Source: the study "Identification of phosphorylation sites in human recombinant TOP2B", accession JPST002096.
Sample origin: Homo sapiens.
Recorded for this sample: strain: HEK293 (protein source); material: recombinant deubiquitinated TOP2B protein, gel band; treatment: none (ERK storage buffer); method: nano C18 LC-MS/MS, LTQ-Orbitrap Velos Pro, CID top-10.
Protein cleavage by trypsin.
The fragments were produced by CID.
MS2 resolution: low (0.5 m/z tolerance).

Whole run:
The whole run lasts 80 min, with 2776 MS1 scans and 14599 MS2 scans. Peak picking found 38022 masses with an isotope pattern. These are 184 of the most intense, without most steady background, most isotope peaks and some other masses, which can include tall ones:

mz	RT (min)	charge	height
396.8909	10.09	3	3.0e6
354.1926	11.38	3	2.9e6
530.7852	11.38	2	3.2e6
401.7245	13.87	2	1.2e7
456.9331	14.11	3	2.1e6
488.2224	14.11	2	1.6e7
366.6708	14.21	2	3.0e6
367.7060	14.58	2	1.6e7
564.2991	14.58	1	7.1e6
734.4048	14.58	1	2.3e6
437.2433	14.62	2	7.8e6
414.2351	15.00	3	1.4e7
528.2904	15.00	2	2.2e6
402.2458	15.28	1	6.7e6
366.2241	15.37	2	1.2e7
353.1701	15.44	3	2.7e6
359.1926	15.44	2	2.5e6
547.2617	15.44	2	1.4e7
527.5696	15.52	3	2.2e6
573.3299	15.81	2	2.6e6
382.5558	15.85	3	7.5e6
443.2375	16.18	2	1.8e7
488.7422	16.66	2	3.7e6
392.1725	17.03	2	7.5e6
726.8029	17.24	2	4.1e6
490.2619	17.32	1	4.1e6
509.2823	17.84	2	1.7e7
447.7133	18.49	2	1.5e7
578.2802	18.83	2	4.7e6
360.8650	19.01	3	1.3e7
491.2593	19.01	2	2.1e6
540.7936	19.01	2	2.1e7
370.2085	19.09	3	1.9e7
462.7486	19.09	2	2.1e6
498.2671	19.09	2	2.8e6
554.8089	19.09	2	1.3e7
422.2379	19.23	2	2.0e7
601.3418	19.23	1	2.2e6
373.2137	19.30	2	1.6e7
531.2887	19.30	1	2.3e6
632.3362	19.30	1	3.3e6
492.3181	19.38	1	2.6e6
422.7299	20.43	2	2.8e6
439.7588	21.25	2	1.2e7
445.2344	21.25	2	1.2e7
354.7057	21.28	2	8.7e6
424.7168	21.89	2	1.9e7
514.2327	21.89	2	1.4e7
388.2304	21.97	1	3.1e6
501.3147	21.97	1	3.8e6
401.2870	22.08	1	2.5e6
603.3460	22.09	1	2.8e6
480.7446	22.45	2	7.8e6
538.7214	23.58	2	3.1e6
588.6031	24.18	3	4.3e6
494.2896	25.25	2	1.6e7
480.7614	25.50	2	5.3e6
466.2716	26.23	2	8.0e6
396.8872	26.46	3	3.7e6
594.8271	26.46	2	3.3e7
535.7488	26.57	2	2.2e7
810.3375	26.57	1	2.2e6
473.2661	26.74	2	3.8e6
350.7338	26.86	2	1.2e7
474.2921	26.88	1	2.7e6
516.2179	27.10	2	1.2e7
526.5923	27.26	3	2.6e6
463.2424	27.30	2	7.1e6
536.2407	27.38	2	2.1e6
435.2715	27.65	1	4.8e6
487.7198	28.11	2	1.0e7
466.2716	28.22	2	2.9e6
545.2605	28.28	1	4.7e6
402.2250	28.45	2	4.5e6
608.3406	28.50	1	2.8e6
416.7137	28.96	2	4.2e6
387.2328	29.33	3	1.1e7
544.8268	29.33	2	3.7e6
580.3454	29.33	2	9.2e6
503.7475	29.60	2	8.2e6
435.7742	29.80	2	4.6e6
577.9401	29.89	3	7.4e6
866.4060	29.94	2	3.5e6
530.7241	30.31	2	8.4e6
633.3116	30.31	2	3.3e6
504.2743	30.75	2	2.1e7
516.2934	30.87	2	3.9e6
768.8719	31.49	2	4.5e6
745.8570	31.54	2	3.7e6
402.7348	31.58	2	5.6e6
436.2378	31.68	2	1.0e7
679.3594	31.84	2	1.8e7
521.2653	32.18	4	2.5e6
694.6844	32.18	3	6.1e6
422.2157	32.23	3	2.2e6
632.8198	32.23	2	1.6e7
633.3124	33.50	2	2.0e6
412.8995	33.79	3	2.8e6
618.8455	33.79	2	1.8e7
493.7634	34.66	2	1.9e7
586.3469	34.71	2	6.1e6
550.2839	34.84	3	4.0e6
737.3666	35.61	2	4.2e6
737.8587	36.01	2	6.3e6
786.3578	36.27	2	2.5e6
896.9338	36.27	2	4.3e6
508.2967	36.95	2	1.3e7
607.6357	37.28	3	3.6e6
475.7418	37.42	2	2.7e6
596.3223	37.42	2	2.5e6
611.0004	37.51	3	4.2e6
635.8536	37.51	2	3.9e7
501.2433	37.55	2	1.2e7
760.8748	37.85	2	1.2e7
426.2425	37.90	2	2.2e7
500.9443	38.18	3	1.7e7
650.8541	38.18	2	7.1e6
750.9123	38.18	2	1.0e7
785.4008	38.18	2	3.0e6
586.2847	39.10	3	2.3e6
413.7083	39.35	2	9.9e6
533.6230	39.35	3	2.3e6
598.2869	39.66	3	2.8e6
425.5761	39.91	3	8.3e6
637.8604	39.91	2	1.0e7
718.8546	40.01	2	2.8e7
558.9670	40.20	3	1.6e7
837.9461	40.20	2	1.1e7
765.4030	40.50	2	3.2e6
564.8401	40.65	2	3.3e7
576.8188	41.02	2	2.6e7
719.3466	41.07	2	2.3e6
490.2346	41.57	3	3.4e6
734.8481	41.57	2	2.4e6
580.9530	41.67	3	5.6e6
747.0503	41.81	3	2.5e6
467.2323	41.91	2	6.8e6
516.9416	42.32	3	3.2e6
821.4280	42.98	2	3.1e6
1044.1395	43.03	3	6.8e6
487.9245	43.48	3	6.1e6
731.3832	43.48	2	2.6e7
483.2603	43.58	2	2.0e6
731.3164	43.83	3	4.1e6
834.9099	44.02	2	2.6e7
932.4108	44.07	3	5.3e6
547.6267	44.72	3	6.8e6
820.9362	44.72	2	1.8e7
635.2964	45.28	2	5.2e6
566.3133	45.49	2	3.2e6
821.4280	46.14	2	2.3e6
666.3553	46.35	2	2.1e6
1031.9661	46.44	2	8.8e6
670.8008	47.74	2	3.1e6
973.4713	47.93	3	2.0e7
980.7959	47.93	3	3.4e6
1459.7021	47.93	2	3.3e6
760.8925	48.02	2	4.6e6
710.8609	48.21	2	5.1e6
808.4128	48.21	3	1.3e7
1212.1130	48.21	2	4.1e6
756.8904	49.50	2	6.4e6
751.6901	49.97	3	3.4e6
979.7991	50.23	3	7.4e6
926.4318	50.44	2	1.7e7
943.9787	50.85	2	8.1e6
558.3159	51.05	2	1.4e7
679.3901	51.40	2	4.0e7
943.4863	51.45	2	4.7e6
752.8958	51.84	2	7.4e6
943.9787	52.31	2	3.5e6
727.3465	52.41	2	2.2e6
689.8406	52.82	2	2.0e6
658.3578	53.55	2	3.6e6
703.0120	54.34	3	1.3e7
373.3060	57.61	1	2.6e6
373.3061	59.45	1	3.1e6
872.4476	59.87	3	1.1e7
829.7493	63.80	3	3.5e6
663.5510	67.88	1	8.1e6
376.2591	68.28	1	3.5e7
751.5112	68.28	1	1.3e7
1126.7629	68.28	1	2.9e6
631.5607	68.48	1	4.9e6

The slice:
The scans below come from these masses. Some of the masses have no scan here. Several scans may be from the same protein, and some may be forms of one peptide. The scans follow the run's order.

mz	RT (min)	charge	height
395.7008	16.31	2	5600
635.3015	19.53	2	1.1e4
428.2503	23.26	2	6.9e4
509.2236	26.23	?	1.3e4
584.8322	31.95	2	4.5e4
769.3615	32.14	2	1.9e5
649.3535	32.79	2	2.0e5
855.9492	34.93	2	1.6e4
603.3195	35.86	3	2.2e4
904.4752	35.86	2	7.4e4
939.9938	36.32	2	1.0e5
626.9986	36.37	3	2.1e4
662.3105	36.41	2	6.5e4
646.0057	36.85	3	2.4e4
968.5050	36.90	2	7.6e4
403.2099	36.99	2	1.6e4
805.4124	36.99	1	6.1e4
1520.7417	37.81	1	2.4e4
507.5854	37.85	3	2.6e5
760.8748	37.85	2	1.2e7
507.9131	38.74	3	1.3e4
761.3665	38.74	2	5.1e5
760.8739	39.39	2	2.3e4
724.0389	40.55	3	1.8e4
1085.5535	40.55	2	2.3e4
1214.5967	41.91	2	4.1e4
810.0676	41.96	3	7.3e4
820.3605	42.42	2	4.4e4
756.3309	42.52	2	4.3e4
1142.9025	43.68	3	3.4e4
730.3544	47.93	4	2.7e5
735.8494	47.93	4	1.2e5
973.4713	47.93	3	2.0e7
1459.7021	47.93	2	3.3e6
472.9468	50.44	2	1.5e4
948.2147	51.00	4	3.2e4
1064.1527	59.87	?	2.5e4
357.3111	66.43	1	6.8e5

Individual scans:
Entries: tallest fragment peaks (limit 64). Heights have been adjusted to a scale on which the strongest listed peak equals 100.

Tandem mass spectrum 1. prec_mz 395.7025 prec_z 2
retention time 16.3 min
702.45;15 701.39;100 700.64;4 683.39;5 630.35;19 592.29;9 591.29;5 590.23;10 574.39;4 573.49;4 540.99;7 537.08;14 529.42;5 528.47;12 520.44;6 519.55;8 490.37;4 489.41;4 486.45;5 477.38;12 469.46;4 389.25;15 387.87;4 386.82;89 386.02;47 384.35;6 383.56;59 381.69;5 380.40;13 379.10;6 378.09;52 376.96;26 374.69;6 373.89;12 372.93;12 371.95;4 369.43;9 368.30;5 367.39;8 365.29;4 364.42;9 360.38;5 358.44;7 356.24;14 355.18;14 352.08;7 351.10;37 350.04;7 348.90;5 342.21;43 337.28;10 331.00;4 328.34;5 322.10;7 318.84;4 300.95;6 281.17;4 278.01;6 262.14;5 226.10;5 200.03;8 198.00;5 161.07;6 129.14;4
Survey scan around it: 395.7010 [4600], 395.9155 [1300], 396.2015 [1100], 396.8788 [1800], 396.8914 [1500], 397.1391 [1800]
Annotated peaks: y2 = 161.07, y3 = 262.14, y4 = 376.96, prec-H2O²⁺ = 386.82, y5 = 490.37, b6 = 630.35, b7-H2O = 683.39, b7 = 701.39, b7 isotope = 702.45
Best match: KGDLDTAA
Assignment confidence: highly likely
Protein: DNA topoisomerase 2-beta (TOP2B, Q02880)

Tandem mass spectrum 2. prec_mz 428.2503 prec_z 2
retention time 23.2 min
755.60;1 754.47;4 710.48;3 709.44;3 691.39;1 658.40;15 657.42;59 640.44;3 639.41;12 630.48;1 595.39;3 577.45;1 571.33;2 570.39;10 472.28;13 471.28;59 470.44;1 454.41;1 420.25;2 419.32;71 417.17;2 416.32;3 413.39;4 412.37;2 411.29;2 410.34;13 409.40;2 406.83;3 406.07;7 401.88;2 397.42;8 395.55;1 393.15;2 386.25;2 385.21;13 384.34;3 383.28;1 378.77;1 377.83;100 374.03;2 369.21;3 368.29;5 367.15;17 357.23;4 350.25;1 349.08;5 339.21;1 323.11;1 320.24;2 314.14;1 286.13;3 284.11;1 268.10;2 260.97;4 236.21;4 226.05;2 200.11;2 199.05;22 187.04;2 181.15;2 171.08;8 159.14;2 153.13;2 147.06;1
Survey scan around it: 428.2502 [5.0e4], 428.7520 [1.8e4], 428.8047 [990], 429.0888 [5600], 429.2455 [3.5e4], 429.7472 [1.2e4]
Annotated peaks: a2 = 171.08, b2 = 199.05, y4²⁺ = 236.21, b3-H2O = 268.10, b3 = 286.13, b4-H2O = 367.15, b4-H2O isotope = 368.29, y7²⁺ = 377.83, b4 = 385.21, b4 isotope = 386.25, prec-H2O²⁺ = 419.32, y4 = 471.28, y4 isotope = 472.28, y5 = 570.39, y5 isotope = 571.33, b6 = 595.39, y6-H2O = 639.41, y6 = 657.42, y6 isotope = 658.40, b7 = 709.44, y7 = 754.47, y7 isotope = 755.60
Best match: TPSVPINK
Assignment confidence: almost certain
Protein: DNA topoisomerase 2-beta (TOP2B, Q02880)

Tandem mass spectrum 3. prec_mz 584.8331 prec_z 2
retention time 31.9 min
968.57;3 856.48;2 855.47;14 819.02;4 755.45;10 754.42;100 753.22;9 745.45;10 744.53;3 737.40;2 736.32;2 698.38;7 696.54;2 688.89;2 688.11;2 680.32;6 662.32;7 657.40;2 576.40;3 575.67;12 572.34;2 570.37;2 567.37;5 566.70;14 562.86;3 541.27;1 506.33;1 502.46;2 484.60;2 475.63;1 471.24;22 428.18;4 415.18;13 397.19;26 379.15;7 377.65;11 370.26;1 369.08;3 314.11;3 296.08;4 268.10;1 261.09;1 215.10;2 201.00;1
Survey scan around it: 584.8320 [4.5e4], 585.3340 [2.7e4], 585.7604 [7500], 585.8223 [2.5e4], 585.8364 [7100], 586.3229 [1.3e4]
Relative to scan 2, the neutral mass is about 313.17 Da heavier. Recurring here: that scan's y4, y6, y7 and y7²⁺. Moved by the same mass: scan 2's b4 to 698.38 (b7 here).
Annotated peaks: y2 = 261.09, b3-H2O = 296.08, b3 = 314.11, y7²⁺ = 377.65, b4-H2O = 397.19, b4 = 415.18, y8²⁺ = 428.18, y4 = 471.24, prec-H2O²⁺ = 575.67, y6 = 657.40, b7-H2O = 680.32, b7 = 698.38, y7-H2O = 736.32, y7 = 754.42, y7 isotope = 755.45, y8 = 855.47, y8 isotope = 856.48, y9 = 968.57
Best match: EALTPSVPINK
Assignment confidence: almost certain
Protein: DNA topoisomerase 2-beta (TOP2B, Q02880)

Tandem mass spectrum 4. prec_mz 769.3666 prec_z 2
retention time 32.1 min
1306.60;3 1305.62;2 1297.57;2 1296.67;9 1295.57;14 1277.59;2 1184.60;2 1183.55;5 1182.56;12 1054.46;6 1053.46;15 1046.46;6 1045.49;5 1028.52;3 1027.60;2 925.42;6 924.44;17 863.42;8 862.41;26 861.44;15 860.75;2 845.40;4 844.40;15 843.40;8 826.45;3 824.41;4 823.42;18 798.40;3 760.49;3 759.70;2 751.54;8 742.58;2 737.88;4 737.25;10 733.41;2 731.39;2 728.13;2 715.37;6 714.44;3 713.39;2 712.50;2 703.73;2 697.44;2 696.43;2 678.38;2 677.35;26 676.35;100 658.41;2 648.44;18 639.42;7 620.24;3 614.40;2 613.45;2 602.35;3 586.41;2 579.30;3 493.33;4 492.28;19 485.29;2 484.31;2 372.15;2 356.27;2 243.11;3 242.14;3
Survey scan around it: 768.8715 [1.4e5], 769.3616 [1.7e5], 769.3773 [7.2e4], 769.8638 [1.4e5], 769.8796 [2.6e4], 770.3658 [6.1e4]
Annotated peaks: b2 = 243.11, b3 = 356.27, b4 = 485.29, y4 = 492.28, y4 isotope = 493.33, y5 = 579.30, b5 = 614.40, y11²⁺ = 648.44, y6-H2O = 658.41, y6 = 676.35, y6 isotope = 677.35, b6-H2O = 697.44, b6 = 715.37, prec-H2O²⁺ = 760.49, y7 = 823.42, y7 isotope = 824.41, b7-H2O = 844.40, b7 = 862.41, b7 isotope = 863.42, y8 = 924.44, y8 isotope = 925.42, b9-H2O = 1028.52, b9 = 1046.46, y9 = 1053.46, y9 isotope = 1054.46, y10 = 1182.56, y10 isotope = 1183.55, y11-H2O = 1277.59, y11 = 1295.57, y11 isotope = 1296.67, b11 = 1306.60
Best match: LQ[+0.9840]LEETM[+15.9949]PSPYGR
Assignment confidence: about even
Alternatives: LQLEETM[+15.9949]PSPYGR at M+1 - about even
Deamidation and a 13C precursor both add about 1 Da.
Protein: DNA topoisomerase 2-beta (TOP2B, Q02880)

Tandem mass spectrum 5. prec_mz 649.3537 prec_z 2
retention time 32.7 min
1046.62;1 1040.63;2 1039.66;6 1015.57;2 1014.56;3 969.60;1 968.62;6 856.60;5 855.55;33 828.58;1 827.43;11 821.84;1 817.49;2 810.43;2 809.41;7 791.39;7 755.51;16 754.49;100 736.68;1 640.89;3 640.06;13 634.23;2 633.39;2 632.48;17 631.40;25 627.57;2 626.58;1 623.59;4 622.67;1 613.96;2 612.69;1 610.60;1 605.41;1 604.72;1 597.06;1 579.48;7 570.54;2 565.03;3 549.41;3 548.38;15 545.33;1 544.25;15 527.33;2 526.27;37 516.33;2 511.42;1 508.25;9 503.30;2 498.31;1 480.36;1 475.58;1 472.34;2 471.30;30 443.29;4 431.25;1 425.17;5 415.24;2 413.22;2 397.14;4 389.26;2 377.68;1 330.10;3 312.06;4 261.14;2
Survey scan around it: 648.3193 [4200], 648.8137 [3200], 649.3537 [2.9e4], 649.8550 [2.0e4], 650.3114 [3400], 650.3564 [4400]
Relative to scan 3, the neutral mass is about 129.04 Da heavier. Shared peaks include scan 3's y2, y4, y7, y8 and y9. Shifted by that mass: that scan's b3 to 443.29 (b4 here), b4 to 544.25 (b5 here), b7 to 827.43 (b8 here).
Annotated peaks: y2 = 261.14, b3-H2O = 312.06, b3 = 330.10, b4-H2O = 425.17, b4 = 443.29, y4 = 471.30, y4 isotope = 472.34, b5-H2O = 526.27, b5-H2O isotope = 527.33, b5 = 544.25, b5 isotope = 545.33, y5 = 570.54, prec-H2O²⁺ = 640.06, y7 = 754.49, y7 isotope = 755.51, b8-H2O = 809.41, b8-H2O isotope = 810.43, b8 = 827.43, b8 isotope = 828.58, y8 = 855.55, y8 isotope = 856.60, y9 = 968.62, y9 isotope = 969.60, y10 = 1039.66, y10 isotope = 1040.63
Best match: EEALTPSVPINK
Assignment confidence: almost certain
Protein: DNA topoisomerase 2-beta (TOP2B, Q02880)

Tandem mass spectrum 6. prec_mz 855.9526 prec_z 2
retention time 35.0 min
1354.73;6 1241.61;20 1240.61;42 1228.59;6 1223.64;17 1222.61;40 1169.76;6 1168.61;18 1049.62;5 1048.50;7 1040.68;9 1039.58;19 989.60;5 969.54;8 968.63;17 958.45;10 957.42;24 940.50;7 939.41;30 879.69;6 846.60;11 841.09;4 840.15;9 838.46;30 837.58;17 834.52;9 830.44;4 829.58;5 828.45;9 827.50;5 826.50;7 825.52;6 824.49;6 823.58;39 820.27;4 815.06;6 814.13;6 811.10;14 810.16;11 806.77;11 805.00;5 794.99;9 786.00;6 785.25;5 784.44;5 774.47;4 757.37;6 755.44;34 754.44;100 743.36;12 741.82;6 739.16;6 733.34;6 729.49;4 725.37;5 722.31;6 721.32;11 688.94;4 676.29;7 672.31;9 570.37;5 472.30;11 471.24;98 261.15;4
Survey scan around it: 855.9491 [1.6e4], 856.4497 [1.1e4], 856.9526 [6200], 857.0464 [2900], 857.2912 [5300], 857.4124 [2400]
Relative to scan 5, this peptide measures about 413.20 Da heavier. Recurring here: scan 5's y2, y4, y5, y7, y9 and y10. Shifted by that mass: scan 5's b3 to 743.36 (b8 here), b5 to 957.42 (b10 here), b8 to 1240.61 (b13 here).
Annotated peaks: y2 = 261.15, y4 = 471.24, y4 isotope = 472.30, y5 = 570.37, b7 = 672.31, b8-H2O = 725.37, y15²⁺ = 741.82, b8 = 743.36, y7 = 754.44, y7 isotope = 755.44, y16²⁺ = 806.77, a9 = 828.45, b9-H2O or y8-NH3 = 838.46, b10-H2O = 939.41, b10-H2O isotope = 940.50, b10 = 957.42, b10 isotope = 958.45, y9 = 968.63, y9 isotope = 969.54, y10 = 1039.58, y10 isotope = 1040.68, y11 = 1168.61, y11 isotope = 1169.76, b13-H2O = 1222.61, b13-H2O isotope = 1223.64, b13 = 1240.61, b13 isotope = 1241.61, y13 = 1354.73
Best match: VEGAGEEALTPSVPINK
Assignment confidence: almost certain
Protein: DNA topoisomerase 2-beta (TOP2B, Q02880)

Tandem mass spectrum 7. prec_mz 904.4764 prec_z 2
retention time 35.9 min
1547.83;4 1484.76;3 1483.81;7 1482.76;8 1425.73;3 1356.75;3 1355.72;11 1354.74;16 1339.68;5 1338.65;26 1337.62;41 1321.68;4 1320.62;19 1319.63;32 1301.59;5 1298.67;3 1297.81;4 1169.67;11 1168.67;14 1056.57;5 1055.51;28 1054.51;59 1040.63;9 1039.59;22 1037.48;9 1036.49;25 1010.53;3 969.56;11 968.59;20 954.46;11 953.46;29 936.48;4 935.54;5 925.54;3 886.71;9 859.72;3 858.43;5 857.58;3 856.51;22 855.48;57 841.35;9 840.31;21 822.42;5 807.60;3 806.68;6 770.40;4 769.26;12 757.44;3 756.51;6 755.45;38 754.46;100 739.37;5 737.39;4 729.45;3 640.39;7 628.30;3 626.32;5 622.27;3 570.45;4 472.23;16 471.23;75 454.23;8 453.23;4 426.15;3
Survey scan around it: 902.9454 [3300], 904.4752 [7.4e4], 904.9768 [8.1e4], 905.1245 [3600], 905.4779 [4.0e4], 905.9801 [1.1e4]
Relative to scan 6, the neutral mass is about 97.05 Da heavier. Shared peaks include that scan's y4, y5, y7, y9, y10, y11 and y13. Shifted by that mass: scan 6's b7 to 769.26 (b8 here), b8 to 840.31 (b9 here), b10 to 1054.51 (b11 here), b13 to 1337.62 (b14 here).
Annotated peaks: a5 = 426.15, y4-H2O = 453.23, y4 = 471.23, y4 isotope = 472.23, y5 = 570.45, b7-H2O = 622.27, y7-NH3 = 737.39, y7 = 754.46, y7 isotope = 755.45, b8 = 769.26, b8 isotope = 770.40, b9-H2O = 822.42, b9 = 840.31, b9 isotope = 841.35, y8 = 855.48, y8 isotope = 856.51, a10 = 925.54, b10-H2O = 935.54, b10-H2O isotope = 936.48, b10 = 953.46, b10 isotope = 954.46, y9 = 968.59, y9 isotope = 969.56, b11-H2O = 1036.49, b11-H2O isotope = 1037.48, y10 = 1039.59, y10 isotope = 1040.63, b11 = 1054.51, b11 isotope = 1055.51, y11 = 1168.67, y11 isotope = 1169.67, y12 = 1297.81, y12 isotope = 1298.67, b14-H2O = 1319.63, b14-H2O isotope = 1320.62, b14 = 1337.62, b14 isotope = 1338.65, y13 = 1354.74, y13 isotope = 1355.72, y14 = 1425.73, y15 = 1482.76, y15 isotope = 1483.81, b16 = 1547.83
Best match: PVEGAGEEALTPSVPINK
Assignment confidence: almost certain
Protein: DNA topoisomerase 2-beta (TOP2B, Q02880)

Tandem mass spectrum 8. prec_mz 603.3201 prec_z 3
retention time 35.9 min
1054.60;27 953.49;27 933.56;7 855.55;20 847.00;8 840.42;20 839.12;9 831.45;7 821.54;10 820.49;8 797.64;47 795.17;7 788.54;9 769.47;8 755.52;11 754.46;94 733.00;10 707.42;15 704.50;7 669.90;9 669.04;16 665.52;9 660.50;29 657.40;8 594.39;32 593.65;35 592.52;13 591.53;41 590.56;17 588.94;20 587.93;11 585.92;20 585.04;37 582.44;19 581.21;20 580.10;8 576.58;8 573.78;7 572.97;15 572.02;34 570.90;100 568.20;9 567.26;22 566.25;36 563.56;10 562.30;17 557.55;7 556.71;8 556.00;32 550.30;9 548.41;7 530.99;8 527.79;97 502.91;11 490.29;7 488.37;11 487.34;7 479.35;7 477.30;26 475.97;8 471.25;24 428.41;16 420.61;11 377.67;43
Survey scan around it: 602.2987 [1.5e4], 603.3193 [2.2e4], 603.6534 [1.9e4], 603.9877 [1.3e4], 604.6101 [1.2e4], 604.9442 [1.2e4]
The same neutral mass as scan 7, at another charge and at about the same time. The peaks in common include scan 7's b8, b9, b10, b11, y4, y7 and y8.
Annotated peaks: y7²⁺ = 377.67, y8²⁺ = 428.41, y4 = 471.25, y9-H2O²⁺ = 475.97, b10²⁺ = 477.30, b11²⁺ = 527.79, y11²⁺ = 585.04, y6 = 657.40, b14-H2O²⁺ = 660.50, y14-H2O²⁺ = 704.50, y7 = 754.46, y7 isotope = 755.52, b8 = 769.47, b17²⁺ = 831.45, b9 = 840.42, y17-H2O²⁺ = 847.00, y8 = 855.55, b10 = 953.49, b11 = 1054.60
Best match: PVEGAGEEALTPSVPINK
Assignment confidence: highly likely
Protein: DNA topoisomerase 2-beta (TOP2B, Q02880)

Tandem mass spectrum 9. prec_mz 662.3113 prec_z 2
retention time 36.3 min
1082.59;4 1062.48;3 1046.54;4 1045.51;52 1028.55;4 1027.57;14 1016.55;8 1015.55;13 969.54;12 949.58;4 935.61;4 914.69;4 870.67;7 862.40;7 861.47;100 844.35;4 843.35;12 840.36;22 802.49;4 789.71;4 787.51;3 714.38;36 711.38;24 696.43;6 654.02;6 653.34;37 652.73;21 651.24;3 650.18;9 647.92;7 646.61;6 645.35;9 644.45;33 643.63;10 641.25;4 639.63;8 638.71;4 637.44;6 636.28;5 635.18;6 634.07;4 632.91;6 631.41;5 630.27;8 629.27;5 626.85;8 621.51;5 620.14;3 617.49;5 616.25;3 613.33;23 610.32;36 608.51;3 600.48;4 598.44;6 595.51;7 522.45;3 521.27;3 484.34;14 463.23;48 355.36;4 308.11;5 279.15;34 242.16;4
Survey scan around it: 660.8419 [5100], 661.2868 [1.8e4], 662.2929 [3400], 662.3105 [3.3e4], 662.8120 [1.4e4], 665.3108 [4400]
Annotated peaks: b2 = 242.16, y2 = 279.15, b3 = 355.36, y4 = 463.23, b4 = 484.34, y5 = 610.32, b5 = 613.33, prec-H2O²⁺ = 653.34, b6-H2O = 696.43, y6 = 711.38, b6 = 714.38, y7 = 840.36, b7-H2O = 843.35, b7 = 861.47, b7 isotope = 862.40, y8 = 969.54, b9-H2O = 1027.57, b9 = 1045.51, b9 isotope = 1046.54, y9 = 1082.59
Best match: LQLEETM[+15.9949]PSPY
Assignment confidence: almost certain
Protein: DNA topoisomerase 2-beta (TOP2B, Q02880)

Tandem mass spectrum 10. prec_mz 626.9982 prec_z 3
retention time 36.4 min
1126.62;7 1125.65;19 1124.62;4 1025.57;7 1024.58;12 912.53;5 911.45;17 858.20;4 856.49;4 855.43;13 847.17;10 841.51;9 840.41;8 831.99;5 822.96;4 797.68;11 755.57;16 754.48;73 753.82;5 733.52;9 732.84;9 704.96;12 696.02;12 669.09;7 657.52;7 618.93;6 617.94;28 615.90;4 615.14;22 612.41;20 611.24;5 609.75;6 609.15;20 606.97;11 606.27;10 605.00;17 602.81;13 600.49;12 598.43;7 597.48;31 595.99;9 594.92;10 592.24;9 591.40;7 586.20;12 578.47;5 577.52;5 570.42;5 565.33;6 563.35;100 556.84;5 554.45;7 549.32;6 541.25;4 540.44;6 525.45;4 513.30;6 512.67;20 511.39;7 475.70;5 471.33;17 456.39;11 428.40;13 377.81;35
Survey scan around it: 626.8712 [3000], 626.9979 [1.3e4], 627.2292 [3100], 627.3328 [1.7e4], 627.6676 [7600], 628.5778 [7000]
Compared with scan 8, the neutral mass is about 71.03 Da heavier. Recurring here: scan 8's y4, y6, y7, y7²⁺, y8 and y8²⁺. Shifted by that mass, divided by the ion's charge: that scan's b8 to 840.41 (b9 here), b9 to 911.45 (b10 here), b10 to 1024.58 (b11 here), b10²⁺ to 512.67 (b11²⁺ here), b11 to 1125.65 (b12 here).
Annotated peaks: y7²⁺ = 377.81, y8²⁺ = 428.40, b10²⁺ = 456.39, y4 = 471.33, b11²⁺ = 512.67, b6 = 525.45, b12²⁺ = 563.35, y5 = 570.42, b13-H2O²⁺ = 602.81, y6 = 657.52, b15-H2O²⁺ = 696.02, y7 = 754.48, y7 isotope = 755.57, b9 = 840.41, y17-H2O²⁺ = 847.17, y8 = 855.43, y8 isotope = 856.49, b10 = 911.45, b10 isotope = 912.53, b11 = 1024.58, b11 isotope = 1025.57, b12 = 1125.65, b12 isotope = 1126.62
Best match: APVEGAGEEALTPSVPINK
Assignment confidence: highly likely
Protein: DNA topoisomerase 2-beta (TOP2B, Q02880)

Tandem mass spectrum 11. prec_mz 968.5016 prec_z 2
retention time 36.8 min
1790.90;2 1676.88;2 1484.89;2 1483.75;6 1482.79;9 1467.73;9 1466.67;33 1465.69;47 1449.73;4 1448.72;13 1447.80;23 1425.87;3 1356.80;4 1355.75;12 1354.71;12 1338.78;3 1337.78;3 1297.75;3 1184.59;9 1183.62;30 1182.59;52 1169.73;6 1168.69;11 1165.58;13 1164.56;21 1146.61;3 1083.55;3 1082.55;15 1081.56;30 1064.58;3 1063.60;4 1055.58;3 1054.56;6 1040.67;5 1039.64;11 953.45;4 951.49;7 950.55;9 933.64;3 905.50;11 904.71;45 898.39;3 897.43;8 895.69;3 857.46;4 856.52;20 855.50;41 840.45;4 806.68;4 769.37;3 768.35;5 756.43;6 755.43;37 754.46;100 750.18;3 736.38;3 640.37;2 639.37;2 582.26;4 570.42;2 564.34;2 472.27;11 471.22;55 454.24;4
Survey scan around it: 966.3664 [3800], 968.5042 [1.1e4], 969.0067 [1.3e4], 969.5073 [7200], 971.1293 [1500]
Compared with scan 10, this peptide measures about 57.02 Da heavier. Shared peaks include scan 10's y4, y5, y7 and y8. Shifted by that mass: that scan's b6 to 582.26 (b7 here), b9 to 897.43 (b10 here), b11 to 1081.56 (b12 here), b12 to 1182.59 (b13 here).
Annotated peaks: y4 = 471.22, y4 isotope = 472.27, b7-H2O = 564.34, y5 = 570.42, b7 = 582.26, y7-H2O = 736.38, y7 = 754.46, y7 isotope = 755.43, b9 = 768.35, b9 isotope = 769.37, y8 = 855.50, y8 isotope = 856.52, b10 = 897.43, b10 isotope = 898.39, y18²⁺ = 904.71, y9-H2O = 950.55, y10 = 1039.64, y10 isotope = 1040.67, b12-H2O = 1063.60, b12-H2O isotope = 1064.58, b12 = 1081.56, b12 isotope = 1082.55, b13-H2O = 1164.56, b13-H2O isotope = 1165.58, y11 = 1168.69, y11 isotope = 1169.73, b13 = 1182.59, b13 isotope = 1183.62, y12 = 1297.75, y13-NH3 = 1337.78, y13 = 1354.71, y13 isotope = 1355.75, y14 = 1425.87, b16-H2O = 1447.80, b16-H2O isotope = 1448.72, b16 = 1465.69, b16 isotope = 1466.67, y15 = 1482.79, y15 isotope = 1483.75, y18-NH3 = 1790.90
Best match: GAPVEGAGEEALTPSVPINK
Assignment confidence: almost certain
Protein: DNA topoisomerase 2-beta (TOP2B, Q02880)

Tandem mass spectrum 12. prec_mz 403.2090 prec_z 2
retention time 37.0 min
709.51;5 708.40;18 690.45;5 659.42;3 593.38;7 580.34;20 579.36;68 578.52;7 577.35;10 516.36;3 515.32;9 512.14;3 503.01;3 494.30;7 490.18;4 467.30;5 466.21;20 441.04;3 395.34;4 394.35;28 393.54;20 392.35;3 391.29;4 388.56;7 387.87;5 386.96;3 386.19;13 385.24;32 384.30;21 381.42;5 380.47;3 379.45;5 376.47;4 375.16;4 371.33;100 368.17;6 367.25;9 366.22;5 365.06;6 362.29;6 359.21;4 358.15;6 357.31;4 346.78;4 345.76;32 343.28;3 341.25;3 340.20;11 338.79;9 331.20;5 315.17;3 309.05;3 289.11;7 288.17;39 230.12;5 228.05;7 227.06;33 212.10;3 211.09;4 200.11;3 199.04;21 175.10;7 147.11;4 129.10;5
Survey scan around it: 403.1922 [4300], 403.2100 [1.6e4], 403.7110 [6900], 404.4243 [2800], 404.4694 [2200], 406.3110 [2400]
Annotated peaks: y1-H2O = 129.10, y1 = 147.11, a2 = 199.04, b2 = 227.06, b3 = 340.20, y6-H2O²⁺ = 345.76, prec-H2O²⁺ = 394.35, y4 = 466.21, y4 isotope = 467.30, b5-H2O = 494.30, y5 = 579.36, y5 isotope = 580.34, b6 = 659.42, y6-H2O = 690.45, y6 = 708.40, y6 isotope = 709.51
Best match: PEITAM[+15.9949]K
Assignment confidence: almost certain
Protein: DNA topoisomerase 2-beta (TOP2B, Q02880)

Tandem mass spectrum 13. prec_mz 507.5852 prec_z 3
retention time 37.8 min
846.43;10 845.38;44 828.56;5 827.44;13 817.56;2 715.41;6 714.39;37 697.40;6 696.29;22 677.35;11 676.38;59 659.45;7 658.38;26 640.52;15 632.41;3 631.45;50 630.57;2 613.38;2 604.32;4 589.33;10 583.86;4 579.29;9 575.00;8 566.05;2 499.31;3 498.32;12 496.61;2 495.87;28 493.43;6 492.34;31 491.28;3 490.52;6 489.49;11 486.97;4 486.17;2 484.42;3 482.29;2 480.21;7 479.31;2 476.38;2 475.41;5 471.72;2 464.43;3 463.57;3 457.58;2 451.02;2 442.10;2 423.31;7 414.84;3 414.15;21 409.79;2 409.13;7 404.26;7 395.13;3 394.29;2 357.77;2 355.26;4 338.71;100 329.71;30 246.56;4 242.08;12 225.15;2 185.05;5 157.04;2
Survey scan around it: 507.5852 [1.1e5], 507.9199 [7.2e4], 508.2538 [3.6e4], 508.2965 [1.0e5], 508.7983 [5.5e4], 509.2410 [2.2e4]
Against scan 9, this peptide measures about 197.13 Da heavier. Recurring here: scan 9's b2, b3, b4, b5 and b6.
Annotated peaks: b2-NH3 = 225.15, b2 = 242.08, y6-H2O²⁺ = 329.71, y6²⁺ = 338.71, b3 = 355.26, y7²⁺ = 404.26, b7-H2O²⁺ = 414.15, b7²⁺ = 423.31, b4 = 484.42, y4 = 492.34, y4 isotope = 493.43, y10-H2O²⁺ = 575.00, y5 = 579.29, y10²⁺ = 583.86, b5 = 613.38, y11-H2O²⁺ = 631.45, y11²⁺ = 640.52, y6-H2O = 658.38, y6-H2O isotope = 659.45, y6 = 676.38, y6 isotope = 677.35, b6-H2O or y12-NH3²⁺ = 696.29, b6 = 714.39, b6 isotope = 715.41, b7-H2O = 827.44, b7-H2O isotope = 828.56, b7 = 845.38, b7 isotope = 846.43
Best match: LQLEETMPSPYGR
Assignment confidence: almost certain
Protein: DNA topoisomerase 2-beta (TOP2B, Q02880)

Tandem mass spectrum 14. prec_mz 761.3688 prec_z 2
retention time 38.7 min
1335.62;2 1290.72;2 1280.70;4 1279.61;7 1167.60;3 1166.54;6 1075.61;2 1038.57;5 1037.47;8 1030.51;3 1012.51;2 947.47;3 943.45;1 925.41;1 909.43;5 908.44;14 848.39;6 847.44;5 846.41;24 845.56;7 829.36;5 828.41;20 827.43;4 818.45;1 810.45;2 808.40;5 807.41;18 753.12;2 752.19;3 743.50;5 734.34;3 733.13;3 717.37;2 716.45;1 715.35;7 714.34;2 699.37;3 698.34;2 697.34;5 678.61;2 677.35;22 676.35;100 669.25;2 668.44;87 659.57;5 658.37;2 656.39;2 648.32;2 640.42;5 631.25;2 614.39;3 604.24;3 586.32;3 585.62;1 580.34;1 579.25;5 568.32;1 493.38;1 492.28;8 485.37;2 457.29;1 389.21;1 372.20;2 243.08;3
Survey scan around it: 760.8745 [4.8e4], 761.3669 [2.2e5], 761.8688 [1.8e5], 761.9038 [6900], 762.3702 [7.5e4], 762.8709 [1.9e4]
Relative to scan 13, this peptide measures about 0.99 Da heavier. Shared peaks include that scan's y4, y5, y6 and y11²⁺.
Annotated peaks: b2 = 243.08, b4 = 485.37, y4 = 492.28, y4 isotope = 493.38, y5 = 579.25, y5 isotope = 580.34, a5 = 586.32, b5 = 614.39, y11²⁺ = 640.42, y6-H2O = 658.37, y6 = 676.35, y6 isotope = 677.35, b6-H2O = 697.34, b6 = 715.35, b6 isotope = 716.45, y7 = 807.41, y7 isotope = 808.40, b7-H2O = 828.41, b7 = 846.41, b7 isotope = 847.44, y8 = 908.44, y8 isotope = 909.43, b8-H2O = 925.41, b8 = 943.45, b9-H2O = 1012.51, b9 = 1030.51, y9 = 1037.47, y9 isotope = 1038.57, y10 = 1166.54, y10 isotope = 1167.60, y11 = 1279.61, y11 isotope = 1280.70
Best match: LQ[+0.9840]LEETMPSPYGR
Assignment confidence: almost certain
Protein: DNA topoisomerase 2-beta (TOP2B, Q02880)

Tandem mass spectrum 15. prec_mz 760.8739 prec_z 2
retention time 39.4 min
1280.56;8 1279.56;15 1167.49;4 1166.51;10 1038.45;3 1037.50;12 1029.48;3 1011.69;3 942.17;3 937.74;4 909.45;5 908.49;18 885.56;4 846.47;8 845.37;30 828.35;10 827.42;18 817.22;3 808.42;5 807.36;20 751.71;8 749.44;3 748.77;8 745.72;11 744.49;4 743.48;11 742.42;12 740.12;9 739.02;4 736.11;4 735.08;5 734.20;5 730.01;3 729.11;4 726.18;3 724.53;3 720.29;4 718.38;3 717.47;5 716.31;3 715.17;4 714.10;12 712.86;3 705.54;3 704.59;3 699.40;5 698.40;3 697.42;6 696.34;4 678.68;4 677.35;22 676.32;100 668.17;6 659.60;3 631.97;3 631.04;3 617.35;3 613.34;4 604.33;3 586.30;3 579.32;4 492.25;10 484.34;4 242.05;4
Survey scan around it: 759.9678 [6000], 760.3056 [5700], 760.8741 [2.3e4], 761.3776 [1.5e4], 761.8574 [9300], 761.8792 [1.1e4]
The same neutral mass as scan 13, in a different charge state, but 2 min later. Shared peaks include that scan's b2, b4, b5, b7, y4, y5 and y6.
Annotated peaks: b2 = 242.05, b4 = 484.34, y4 = 492.25, y5 = 579.32, b5 = 613.34, y6 = 676.32, y6 isotope = 677.35, b6-H2O = 696.34, b6-NH3 = 697.42, b6-NH3 isotope = 698.40, y7 = 807.36, y7 isotope = 808.42, b7-H2O = 827.42, b7 = 845.37, b7 isotope = 846.47, y8 = 908.49, y8 isotope = 909.45, b9 = 1029.48, y9 = 1037.50, y9 isotope = 1038.45, y10 = 1166.51, y10 isotope = 1167.49, y11 = 1279.56, y11 isotope = 1280.56
Best match: LQLEETMPSPYGR
Assignment confidence: almost certain
Protein: DNA topoisomerase 2-beta (TOP2B, Q02880)

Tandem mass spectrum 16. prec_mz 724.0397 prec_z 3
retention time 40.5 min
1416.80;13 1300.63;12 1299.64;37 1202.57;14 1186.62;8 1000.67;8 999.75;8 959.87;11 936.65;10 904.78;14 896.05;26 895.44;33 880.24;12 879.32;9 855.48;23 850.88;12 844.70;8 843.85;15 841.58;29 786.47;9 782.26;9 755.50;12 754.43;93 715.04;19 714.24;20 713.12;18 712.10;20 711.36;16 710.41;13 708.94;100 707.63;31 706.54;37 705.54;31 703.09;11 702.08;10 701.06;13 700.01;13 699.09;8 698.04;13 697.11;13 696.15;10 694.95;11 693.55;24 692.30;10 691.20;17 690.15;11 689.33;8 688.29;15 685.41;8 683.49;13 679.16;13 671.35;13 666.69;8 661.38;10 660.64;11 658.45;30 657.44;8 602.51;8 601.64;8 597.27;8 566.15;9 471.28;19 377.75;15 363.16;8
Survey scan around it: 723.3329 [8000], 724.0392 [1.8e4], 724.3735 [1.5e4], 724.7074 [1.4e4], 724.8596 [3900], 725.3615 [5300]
Compared with scan 11, this peptide measures about 234.11 Da heavier. Recurring here: scan 11's y4, y7, y8 and y18²⁺. Shifted by that mass: scan 11's b13 to 1416.80 (b15 here).
Annotated peaks: b4 = 363.16, y7²⁺ = 377.75, y4 = 471.28, b12²⁺ = 566.15, y6 = 657.44, b14²⁺ = 658.45, b7 = 688.29, b7 isotope = 689.33, b15-H2O²⁺ = 700.01, b15²⁺ = 708.94, y7 = 754.43, y7 isotope = 755.50, b18-H2O²⁺ = 841.58, b18²⁺ = 850.88, y8 = 855.48, y18-H2O²⁺ = 895.44, y18²⁺ = 904.78, b13 = 1202.57, b15 = 1416.80
Best match: FSGAPVEGAGEEALTPSVPINK
Assignment confidence: highly likely
Protein: DNA topoisomerase 2-beta (TOP2B, Q02880)

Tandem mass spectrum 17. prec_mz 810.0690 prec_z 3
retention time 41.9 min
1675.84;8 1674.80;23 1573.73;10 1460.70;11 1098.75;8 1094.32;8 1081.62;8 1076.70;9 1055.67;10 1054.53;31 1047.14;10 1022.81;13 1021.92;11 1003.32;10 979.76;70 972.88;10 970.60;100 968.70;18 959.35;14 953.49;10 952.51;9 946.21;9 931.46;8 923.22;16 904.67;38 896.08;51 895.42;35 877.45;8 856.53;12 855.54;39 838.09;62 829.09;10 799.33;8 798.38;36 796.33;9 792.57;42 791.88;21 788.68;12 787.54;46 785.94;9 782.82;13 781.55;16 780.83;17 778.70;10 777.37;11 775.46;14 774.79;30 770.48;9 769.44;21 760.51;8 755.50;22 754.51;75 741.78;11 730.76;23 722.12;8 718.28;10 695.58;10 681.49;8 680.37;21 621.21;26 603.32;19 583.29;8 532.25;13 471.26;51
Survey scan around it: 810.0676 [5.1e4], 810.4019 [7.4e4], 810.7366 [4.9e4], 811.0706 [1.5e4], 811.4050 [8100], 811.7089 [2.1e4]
Relative to scan 16, this peptide measures about 258.09 Da heavier. The peaks in common include scan 16's y4, y7, y8 and y18²⁺. Shifted by that mass, divided by the ion's charge: that scan's b4 to 621.21 (b6 here), b12²⁺ to 695.58 (b14²⁺ here), b13 to 1460.70 (b15 here), b14²⁺ to 787.54 (b16²⁺ here), b15 to 1674.80 (b17 here).
Annotated peaks: y4 = 471.26, b5-H2O = 532.25, b6-H2O = 603.32, b6 = 621.21, b14²⁺ = 695.58, b7 = 718.28, b15²⁺ = 730.76, y7 = 754.51, y7 isotope = 755.50, b16²⁺ = 787.54, b17-H2O²⁺ = 829.09, b17²⁺ = 838.09, y8 = 855.54, y8 isotope = 856.53, b18-H2O²⁺ = 877.45, y18²⁺ = 904.67, y9 or y20²⁺ = 968.70, b20-H2O²⁺ = 970.60, b20²⁺ = 979.76, y22-H2O²⁺ = 1076.70, b15 = 1460.70, b16 = 1573.73, b17 = 1674.80, b17 isotope = 1675.84
Best match: EEFSGAPVEGAGEEALTPSVPINK
Assignment confidence: highly likely
Protein: DNA topoisomerase 2-beta (TOP2B, Q02880)

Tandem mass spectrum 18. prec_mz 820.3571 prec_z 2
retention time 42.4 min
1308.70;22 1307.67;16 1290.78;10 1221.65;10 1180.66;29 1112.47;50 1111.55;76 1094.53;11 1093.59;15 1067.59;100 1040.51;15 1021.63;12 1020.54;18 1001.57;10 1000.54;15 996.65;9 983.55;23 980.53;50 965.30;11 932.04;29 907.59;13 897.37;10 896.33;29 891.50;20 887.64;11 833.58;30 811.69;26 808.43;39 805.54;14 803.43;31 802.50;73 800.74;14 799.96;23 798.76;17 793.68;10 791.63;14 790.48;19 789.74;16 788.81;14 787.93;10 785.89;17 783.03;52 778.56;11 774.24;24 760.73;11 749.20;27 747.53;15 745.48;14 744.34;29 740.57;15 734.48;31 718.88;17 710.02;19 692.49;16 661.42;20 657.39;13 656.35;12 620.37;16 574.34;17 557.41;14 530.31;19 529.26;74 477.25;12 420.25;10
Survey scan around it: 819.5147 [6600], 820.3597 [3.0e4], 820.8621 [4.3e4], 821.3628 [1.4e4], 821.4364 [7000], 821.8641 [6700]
Annotated peaks: y6 = 529.26, y6 isotope = 530.31, b5 = 620.37, y8 = 657.39, y9 = 744.34, y9 isotope = 745.48, b6 = 749.20, prec-H2O²⁺ = 811.69, y10 = 891.50, b7 = 896.33, b7 isotope = 897.37, b8-H2O = 965.30, b8 = 983.55, y11 = 1020.54, y11 isotope = 1021.63, b9 = 1040.51, b10 = 1111.55, b10 isotope = 1112.47, b12 = 1307.67
Best match: VEFDEEFSGAPVEGAG
Assignment confidence: highly likely
Protein: DNA topoisomerase 2-beta (TOP2B, Q02880)

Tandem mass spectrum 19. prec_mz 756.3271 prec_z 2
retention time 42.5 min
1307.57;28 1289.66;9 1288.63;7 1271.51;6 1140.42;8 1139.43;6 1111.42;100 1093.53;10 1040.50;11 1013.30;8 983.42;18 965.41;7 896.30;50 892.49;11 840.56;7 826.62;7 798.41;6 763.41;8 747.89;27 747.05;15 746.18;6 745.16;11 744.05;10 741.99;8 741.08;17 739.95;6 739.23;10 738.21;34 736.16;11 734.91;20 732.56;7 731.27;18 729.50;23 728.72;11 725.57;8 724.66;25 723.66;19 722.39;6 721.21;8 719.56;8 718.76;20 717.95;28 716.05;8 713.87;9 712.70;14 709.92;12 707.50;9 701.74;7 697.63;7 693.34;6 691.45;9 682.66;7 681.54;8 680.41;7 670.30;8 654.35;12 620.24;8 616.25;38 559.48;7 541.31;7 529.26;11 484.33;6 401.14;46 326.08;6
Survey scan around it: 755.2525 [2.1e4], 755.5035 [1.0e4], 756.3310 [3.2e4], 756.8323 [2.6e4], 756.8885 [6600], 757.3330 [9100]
Relative to scan 18, the neutral mass is about 128.06 Da lighter. Recurring here: scan 18's b5, b7, b8, b9, b10 and b12. Shifted by that mass: that scan's y6 to 401.14 (y4 here), y8 to 529.26 (y6 here), y9 to 616.25 (y7 here), y10 to 763.41 (y8 here), y11 to 892.49 (y9 here).
Annotated peaks: y4 = 401.14, y6 = 529.26, y7 = 616.25, b5 = 620.24, a6 = 721.21, b6-H2O = 731.27, y8 = 763.41, y9 = 892.49, b7 = 896.30, b8-H2O = 965.41, b8 = 983.42, b9 = 1040.50, b10 = 1111.42, b12 = 1307.57
Best match: VEFDEEFSGAPVEG
Assignment confidence: almost certain
Protein: DNA topoisomerase 2-beta (TOP2B, Q02880)

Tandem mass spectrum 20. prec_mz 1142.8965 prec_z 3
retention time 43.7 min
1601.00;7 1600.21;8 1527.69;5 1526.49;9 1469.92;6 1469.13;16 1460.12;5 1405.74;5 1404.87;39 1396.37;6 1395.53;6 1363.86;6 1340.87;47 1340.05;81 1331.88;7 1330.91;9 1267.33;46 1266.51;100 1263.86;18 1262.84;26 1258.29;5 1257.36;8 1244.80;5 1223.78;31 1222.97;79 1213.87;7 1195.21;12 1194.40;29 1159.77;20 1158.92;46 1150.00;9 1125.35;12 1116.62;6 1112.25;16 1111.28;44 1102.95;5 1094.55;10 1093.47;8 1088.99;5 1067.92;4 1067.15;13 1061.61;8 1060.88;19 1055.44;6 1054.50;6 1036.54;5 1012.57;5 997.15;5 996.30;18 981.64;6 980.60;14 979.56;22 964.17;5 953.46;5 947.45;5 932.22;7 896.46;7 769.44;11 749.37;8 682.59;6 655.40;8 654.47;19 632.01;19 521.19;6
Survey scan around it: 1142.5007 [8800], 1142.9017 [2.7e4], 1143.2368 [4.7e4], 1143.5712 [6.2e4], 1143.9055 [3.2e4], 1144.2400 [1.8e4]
Relative to scan 18, the neutral mass is about 1786.97 Da heavier. Recurring here: that scan's b6, b7 and b10.
Annotated peaks: y12²⁺ = 632.01, y6 = 654.47, y6 isotope = 655.40, y13²⁺ = 682.59, b6 = 749.37, y7 = 769.44, b7 = 896.46, y18²⁺ = 932.22, y9 = 979.56, y9 isotope = 980.60, y20²⁺ = 996.30, y21²⁺ = 1060.88, y10-NH3 = 1061.61, y31³⁺ = 1067.15, b10-H2O = 1093.47, b10 = 1111.28, b10 isotope = 1112.25, y23-H2O²⁺ or y23-NH3²⁺ = 1150.00, y23²⁺ = 1158.92, y24²⁺ = 1194.40, y25²⁺ = 1222.97, y12-H2O = 1244.80, y12 = 1262.84, y12 isotope = 1263.86, y26²⁺ = 1266.51, y27-H2O²⁺ = 1330.91, y27²⁺ = 1340.05, y13 = 1363.86, y29²⁺ = 1469.13, y30²⁺ = 1526.49
Best match: VEFDEEFSGAPVEGAGEEALTPSVPIN[+0.9840]KGPKPK
Assignment confidence: highly likely
Protein: DNA topoisomerase 2-beta (TOP2B, Q02880)

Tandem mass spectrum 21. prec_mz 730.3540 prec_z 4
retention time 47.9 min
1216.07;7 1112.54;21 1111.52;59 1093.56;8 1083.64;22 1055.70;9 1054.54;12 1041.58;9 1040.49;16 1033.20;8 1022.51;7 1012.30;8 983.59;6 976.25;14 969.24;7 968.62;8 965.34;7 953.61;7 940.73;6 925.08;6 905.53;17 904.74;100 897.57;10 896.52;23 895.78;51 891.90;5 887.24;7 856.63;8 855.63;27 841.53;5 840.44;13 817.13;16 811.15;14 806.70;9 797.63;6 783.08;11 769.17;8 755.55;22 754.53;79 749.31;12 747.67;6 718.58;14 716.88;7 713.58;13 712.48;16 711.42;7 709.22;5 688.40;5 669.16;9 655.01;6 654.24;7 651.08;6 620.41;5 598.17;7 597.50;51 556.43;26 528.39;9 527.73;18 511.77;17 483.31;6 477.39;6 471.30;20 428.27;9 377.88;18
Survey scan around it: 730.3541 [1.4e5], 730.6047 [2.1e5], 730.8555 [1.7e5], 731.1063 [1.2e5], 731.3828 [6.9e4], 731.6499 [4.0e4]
Compared with scan 17, the neutral mass is about 490.20 Da heavier. The peaks in common include scan 17's y4, y7, y8 and y18²⁺. Moved by the same mass, divided by the ion's charge: that scan's b6 to 1111.52 (b10 here), b15²⁺ to 976.25 (b19²⁺ here).
Annotated peaks: y7²⁺ = 377.88, y8²⁺ = 428.27, y4 = 471.30, b10²⁺ = 556.43, b5 = 620.41, b6 = 749.31, y7 = 754.53, y7 isotope = 755.55, b15²⁺ = 783.08, y16²⁺ = 806.70, y8 = 855.63, y8 isotope = 856.63, y18-H2O²⁺ = 895.78, b7 = 896.52, b7 isotope = 897.57, y18²⁺ = 904.74, y9 = 968.62, b19²⁺ = 976.25, b8 = 983.59, y21²⁺ = 1012.30, b9-H2O = 1022.51, b9 = 1040.49, b9 isotope = 1041.58, b10-H2O = 1093.56, b10 = 1111.52, b10 isotope = 1112.54
Best match: VEFDEEFSGAPVEGAGEEALTPSVPINK
Assignment confidence: highly likely
Protein: DNA topoisomerase 2-beta (TOP2B, Q02880)

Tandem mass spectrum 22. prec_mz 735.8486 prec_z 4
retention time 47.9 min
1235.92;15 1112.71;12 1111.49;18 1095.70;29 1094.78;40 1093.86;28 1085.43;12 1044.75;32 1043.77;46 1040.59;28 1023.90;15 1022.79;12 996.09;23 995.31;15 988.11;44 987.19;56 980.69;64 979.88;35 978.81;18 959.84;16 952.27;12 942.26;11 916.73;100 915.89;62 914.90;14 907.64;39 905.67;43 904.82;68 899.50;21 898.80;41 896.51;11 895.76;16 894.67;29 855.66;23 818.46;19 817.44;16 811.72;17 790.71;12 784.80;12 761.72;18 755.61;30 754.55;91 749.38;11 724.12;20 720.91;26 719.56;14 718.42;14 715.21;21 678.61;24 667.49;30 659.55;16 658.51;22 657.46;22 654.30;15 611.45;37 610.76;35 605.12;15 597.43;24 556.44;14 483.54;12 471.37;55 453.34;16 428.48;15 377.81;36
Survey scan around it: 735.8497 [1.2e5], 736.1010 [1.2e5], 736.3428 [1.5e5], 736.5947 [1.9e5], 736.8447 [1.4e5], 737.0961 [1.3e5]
Annotated peaks: y7²⁺ = 377.81, y8²⁺ = 428.48, y4-H2O = 453.34, y4 = 471.37, y6 = 657.46, b6 = 749.38, y7 = 754.55, y7 isotope = 755.61, b16²⁺ = 811.72, y16²⁺ = 817.44, y8 = 855.66, b7 = 896.51, y18²⁺ = 915.89, y20²⁺ = 979.88, b19²⁺ = 987.19, b9 = 1040.59, b20²⁺ = 1043.77, b10 = 1111.49, b24²⁺ = 1235.92
Best match: VEFDEEFSGAPVEGAGEEALTPSVPINK plus a sodium ion in place of a proton (+21.982 Da), site not determined
Assignment confidence: about even
Protein: DNA topoisomerase 2-beta (TOP2B, Q02880), if the peptide is right

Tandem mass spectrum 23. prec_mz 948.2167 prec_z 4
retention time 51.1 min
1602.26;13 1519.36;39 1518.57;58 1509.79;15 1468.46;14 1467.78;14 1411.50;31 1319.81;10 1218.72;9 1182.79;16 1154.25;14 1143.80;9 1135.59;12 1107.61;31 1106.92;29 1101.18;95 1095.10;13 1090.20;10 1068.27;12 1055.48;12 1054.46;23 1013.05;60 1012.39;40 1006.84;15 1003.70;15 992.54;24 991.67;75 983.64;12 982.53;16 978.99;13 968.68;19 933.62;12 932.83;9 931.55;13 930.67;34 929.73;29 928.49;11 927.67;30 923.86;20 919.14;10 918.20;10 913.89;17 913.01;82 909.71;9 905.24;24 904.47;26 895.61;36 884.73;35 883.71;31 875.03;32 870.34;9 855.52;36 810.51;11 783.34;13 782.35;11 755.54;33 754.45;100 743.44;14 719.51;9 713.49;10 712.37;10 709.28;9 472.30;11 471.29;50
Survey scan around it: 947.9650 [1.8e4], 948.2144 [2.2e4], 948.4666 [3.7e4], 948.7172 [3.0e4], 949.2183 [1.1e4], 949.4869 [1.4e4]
Annotated peaks: y4 = 471.29, y4 isotope = 472.30, b8 = 743.44, y7 = 754.45, y7 isotope = 755.54, b15²⁺ = 810.51, y8 = 855.52, y18²⁺ = 904.47, b17²⁺ = 927.67, y9 or y20²⁺ = 968.68, b19-H2O²⁺ = 982.53, b19²⁺ = 991.67, y21²⁺ = 1012.39, b22²⁺ = 1154.25, b23²⁺ = 1182.79, b28²⁺ = 1411.50, b29²⁺ = 1467.78, b30²⁺ = 1518.57
Best match: GDLDTAAVKVEFDEEFSGAPVEGAGEEALTPSVPINK at M+1
Assignment confidence: highly likely
Protein: DNA topoisomerase 2-beta (TOP2B, Q02880)

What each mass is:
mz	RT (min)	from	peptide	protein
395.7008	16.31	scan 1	KGDLDTAA	TOP2B
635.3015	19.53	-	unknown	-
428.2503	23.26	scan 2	TPSVPINK	TOP2B
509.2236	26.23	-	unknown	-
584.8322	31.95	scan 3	EALTPSVPINK	TOP2B
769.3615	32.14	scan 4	LQ[+0.9840]LEETM[+15.9949]PSPYGR (uncertain)	TOP2B
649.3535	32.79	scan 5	EEALTPSVPINK	TOP2B
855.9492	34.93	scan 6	VEGAGEEALTPSVPINK	TOP2B
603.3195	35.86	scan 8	PVEGAGEEALTPSVPINK	TOP2B
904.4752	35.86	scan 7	PVEGAGEEALTPSVPINK	TOP2B
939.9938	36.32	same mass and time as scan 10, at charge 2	APVEGAGEEALTPSVPINK	TOP2B
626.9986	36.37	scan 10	APVEGAGEEALTPSVPINK	TOP2B
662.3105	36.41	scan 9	LQLEETM[+15.9949]PSPY	TOP2B
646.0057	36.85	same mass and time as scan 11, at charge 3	GAPVEGAGEEALTPSVPINK	TOP2B
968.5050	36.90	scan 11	GAPVEGAGEEALTPSVPINK	TOP2B
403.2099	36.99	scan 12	PEITAM[+15.9949]K	TOP2B
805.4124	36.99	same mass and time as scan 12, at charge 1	PEITAM[+15.9949]K	TOP2B
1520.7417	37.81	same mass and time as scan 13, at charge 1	LQLEETMPSPYGR	TOP2B
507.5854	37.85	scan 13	LQLEETMPSPYGR	TOP2B
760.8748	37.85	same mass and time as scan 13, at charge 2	LQLEETMPSPYGR	TOP2B
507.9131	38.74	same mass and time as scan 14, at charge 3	LQ[+0.9840]LEETMPSPYGR	TOP2B
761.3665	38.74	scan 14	LQ[+0.9840]LEETMPSPYGR	TOP2B
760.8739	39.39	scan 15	LQLEETMPSPYGR	TOP2B
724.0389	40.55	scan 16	FSGAPVEGAGEEALTPSVPINK	TOP2B
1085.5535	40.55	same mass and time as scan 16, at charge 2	FSGAPVEGAGEEALTPSVPINK	TOP2B
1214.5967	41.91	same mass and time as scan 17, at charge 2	EEFSGAPVEGAGEEALTPSVPINK	TOP2B
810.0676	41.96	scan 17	EEFSGAPVEGAGEEALTPSVPINK	TOP2B
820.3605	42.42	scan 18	VEFDEEFSGAPVEGAG	TOP2B
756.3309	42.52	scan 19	VEFDEEFSGAPVEG	TOP2B
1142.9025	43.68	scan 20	VEFDEEFSGAPVEGAGEEALTPSVPIN[+0.9840]KGPKPK	TOP2B
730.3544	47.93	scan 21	VEFDEEFSGAPVEGAGEEALTPSVPINK	TOP2B
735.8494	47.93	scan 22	VEFDEEFSGAPVEGAGEEALTPSVPINK, carrying a sodium ion in place of a proton (+21.982 Da) at an undetermined site (only a guess)	TOP2B, if the peptide is right
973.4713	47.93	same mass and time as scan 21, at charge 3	VEFDEEFSGAPVEGAGEEALTPSVPINK	TOP2B
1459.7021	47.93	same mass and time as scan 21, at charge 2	VEFDEEFSGAPVEGAGEEALTPSVPINK	TOP2B
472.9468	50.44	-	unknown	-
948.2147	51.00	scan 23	GDLDTAAVKVEFDEEFSGAPVEGAGEEALTPSVPINK at M+1	TOP2B
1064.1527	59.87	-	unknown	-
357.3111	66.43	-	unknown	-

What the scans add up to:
- Scans 1, 2, 3, 4, 5, 6, 7, 8, 9, 10, 11, 12, 13, 14, 15, 16, 17, 18, 19, 20, 21 and 23: 18 peptides of DNA topoisomerase 2-beta (TOP2B, Q02880). These scans cover residues 1228-1240, 1244-1250 and 1262-1304 of its 1626 residues. Scan 22 may belong here too.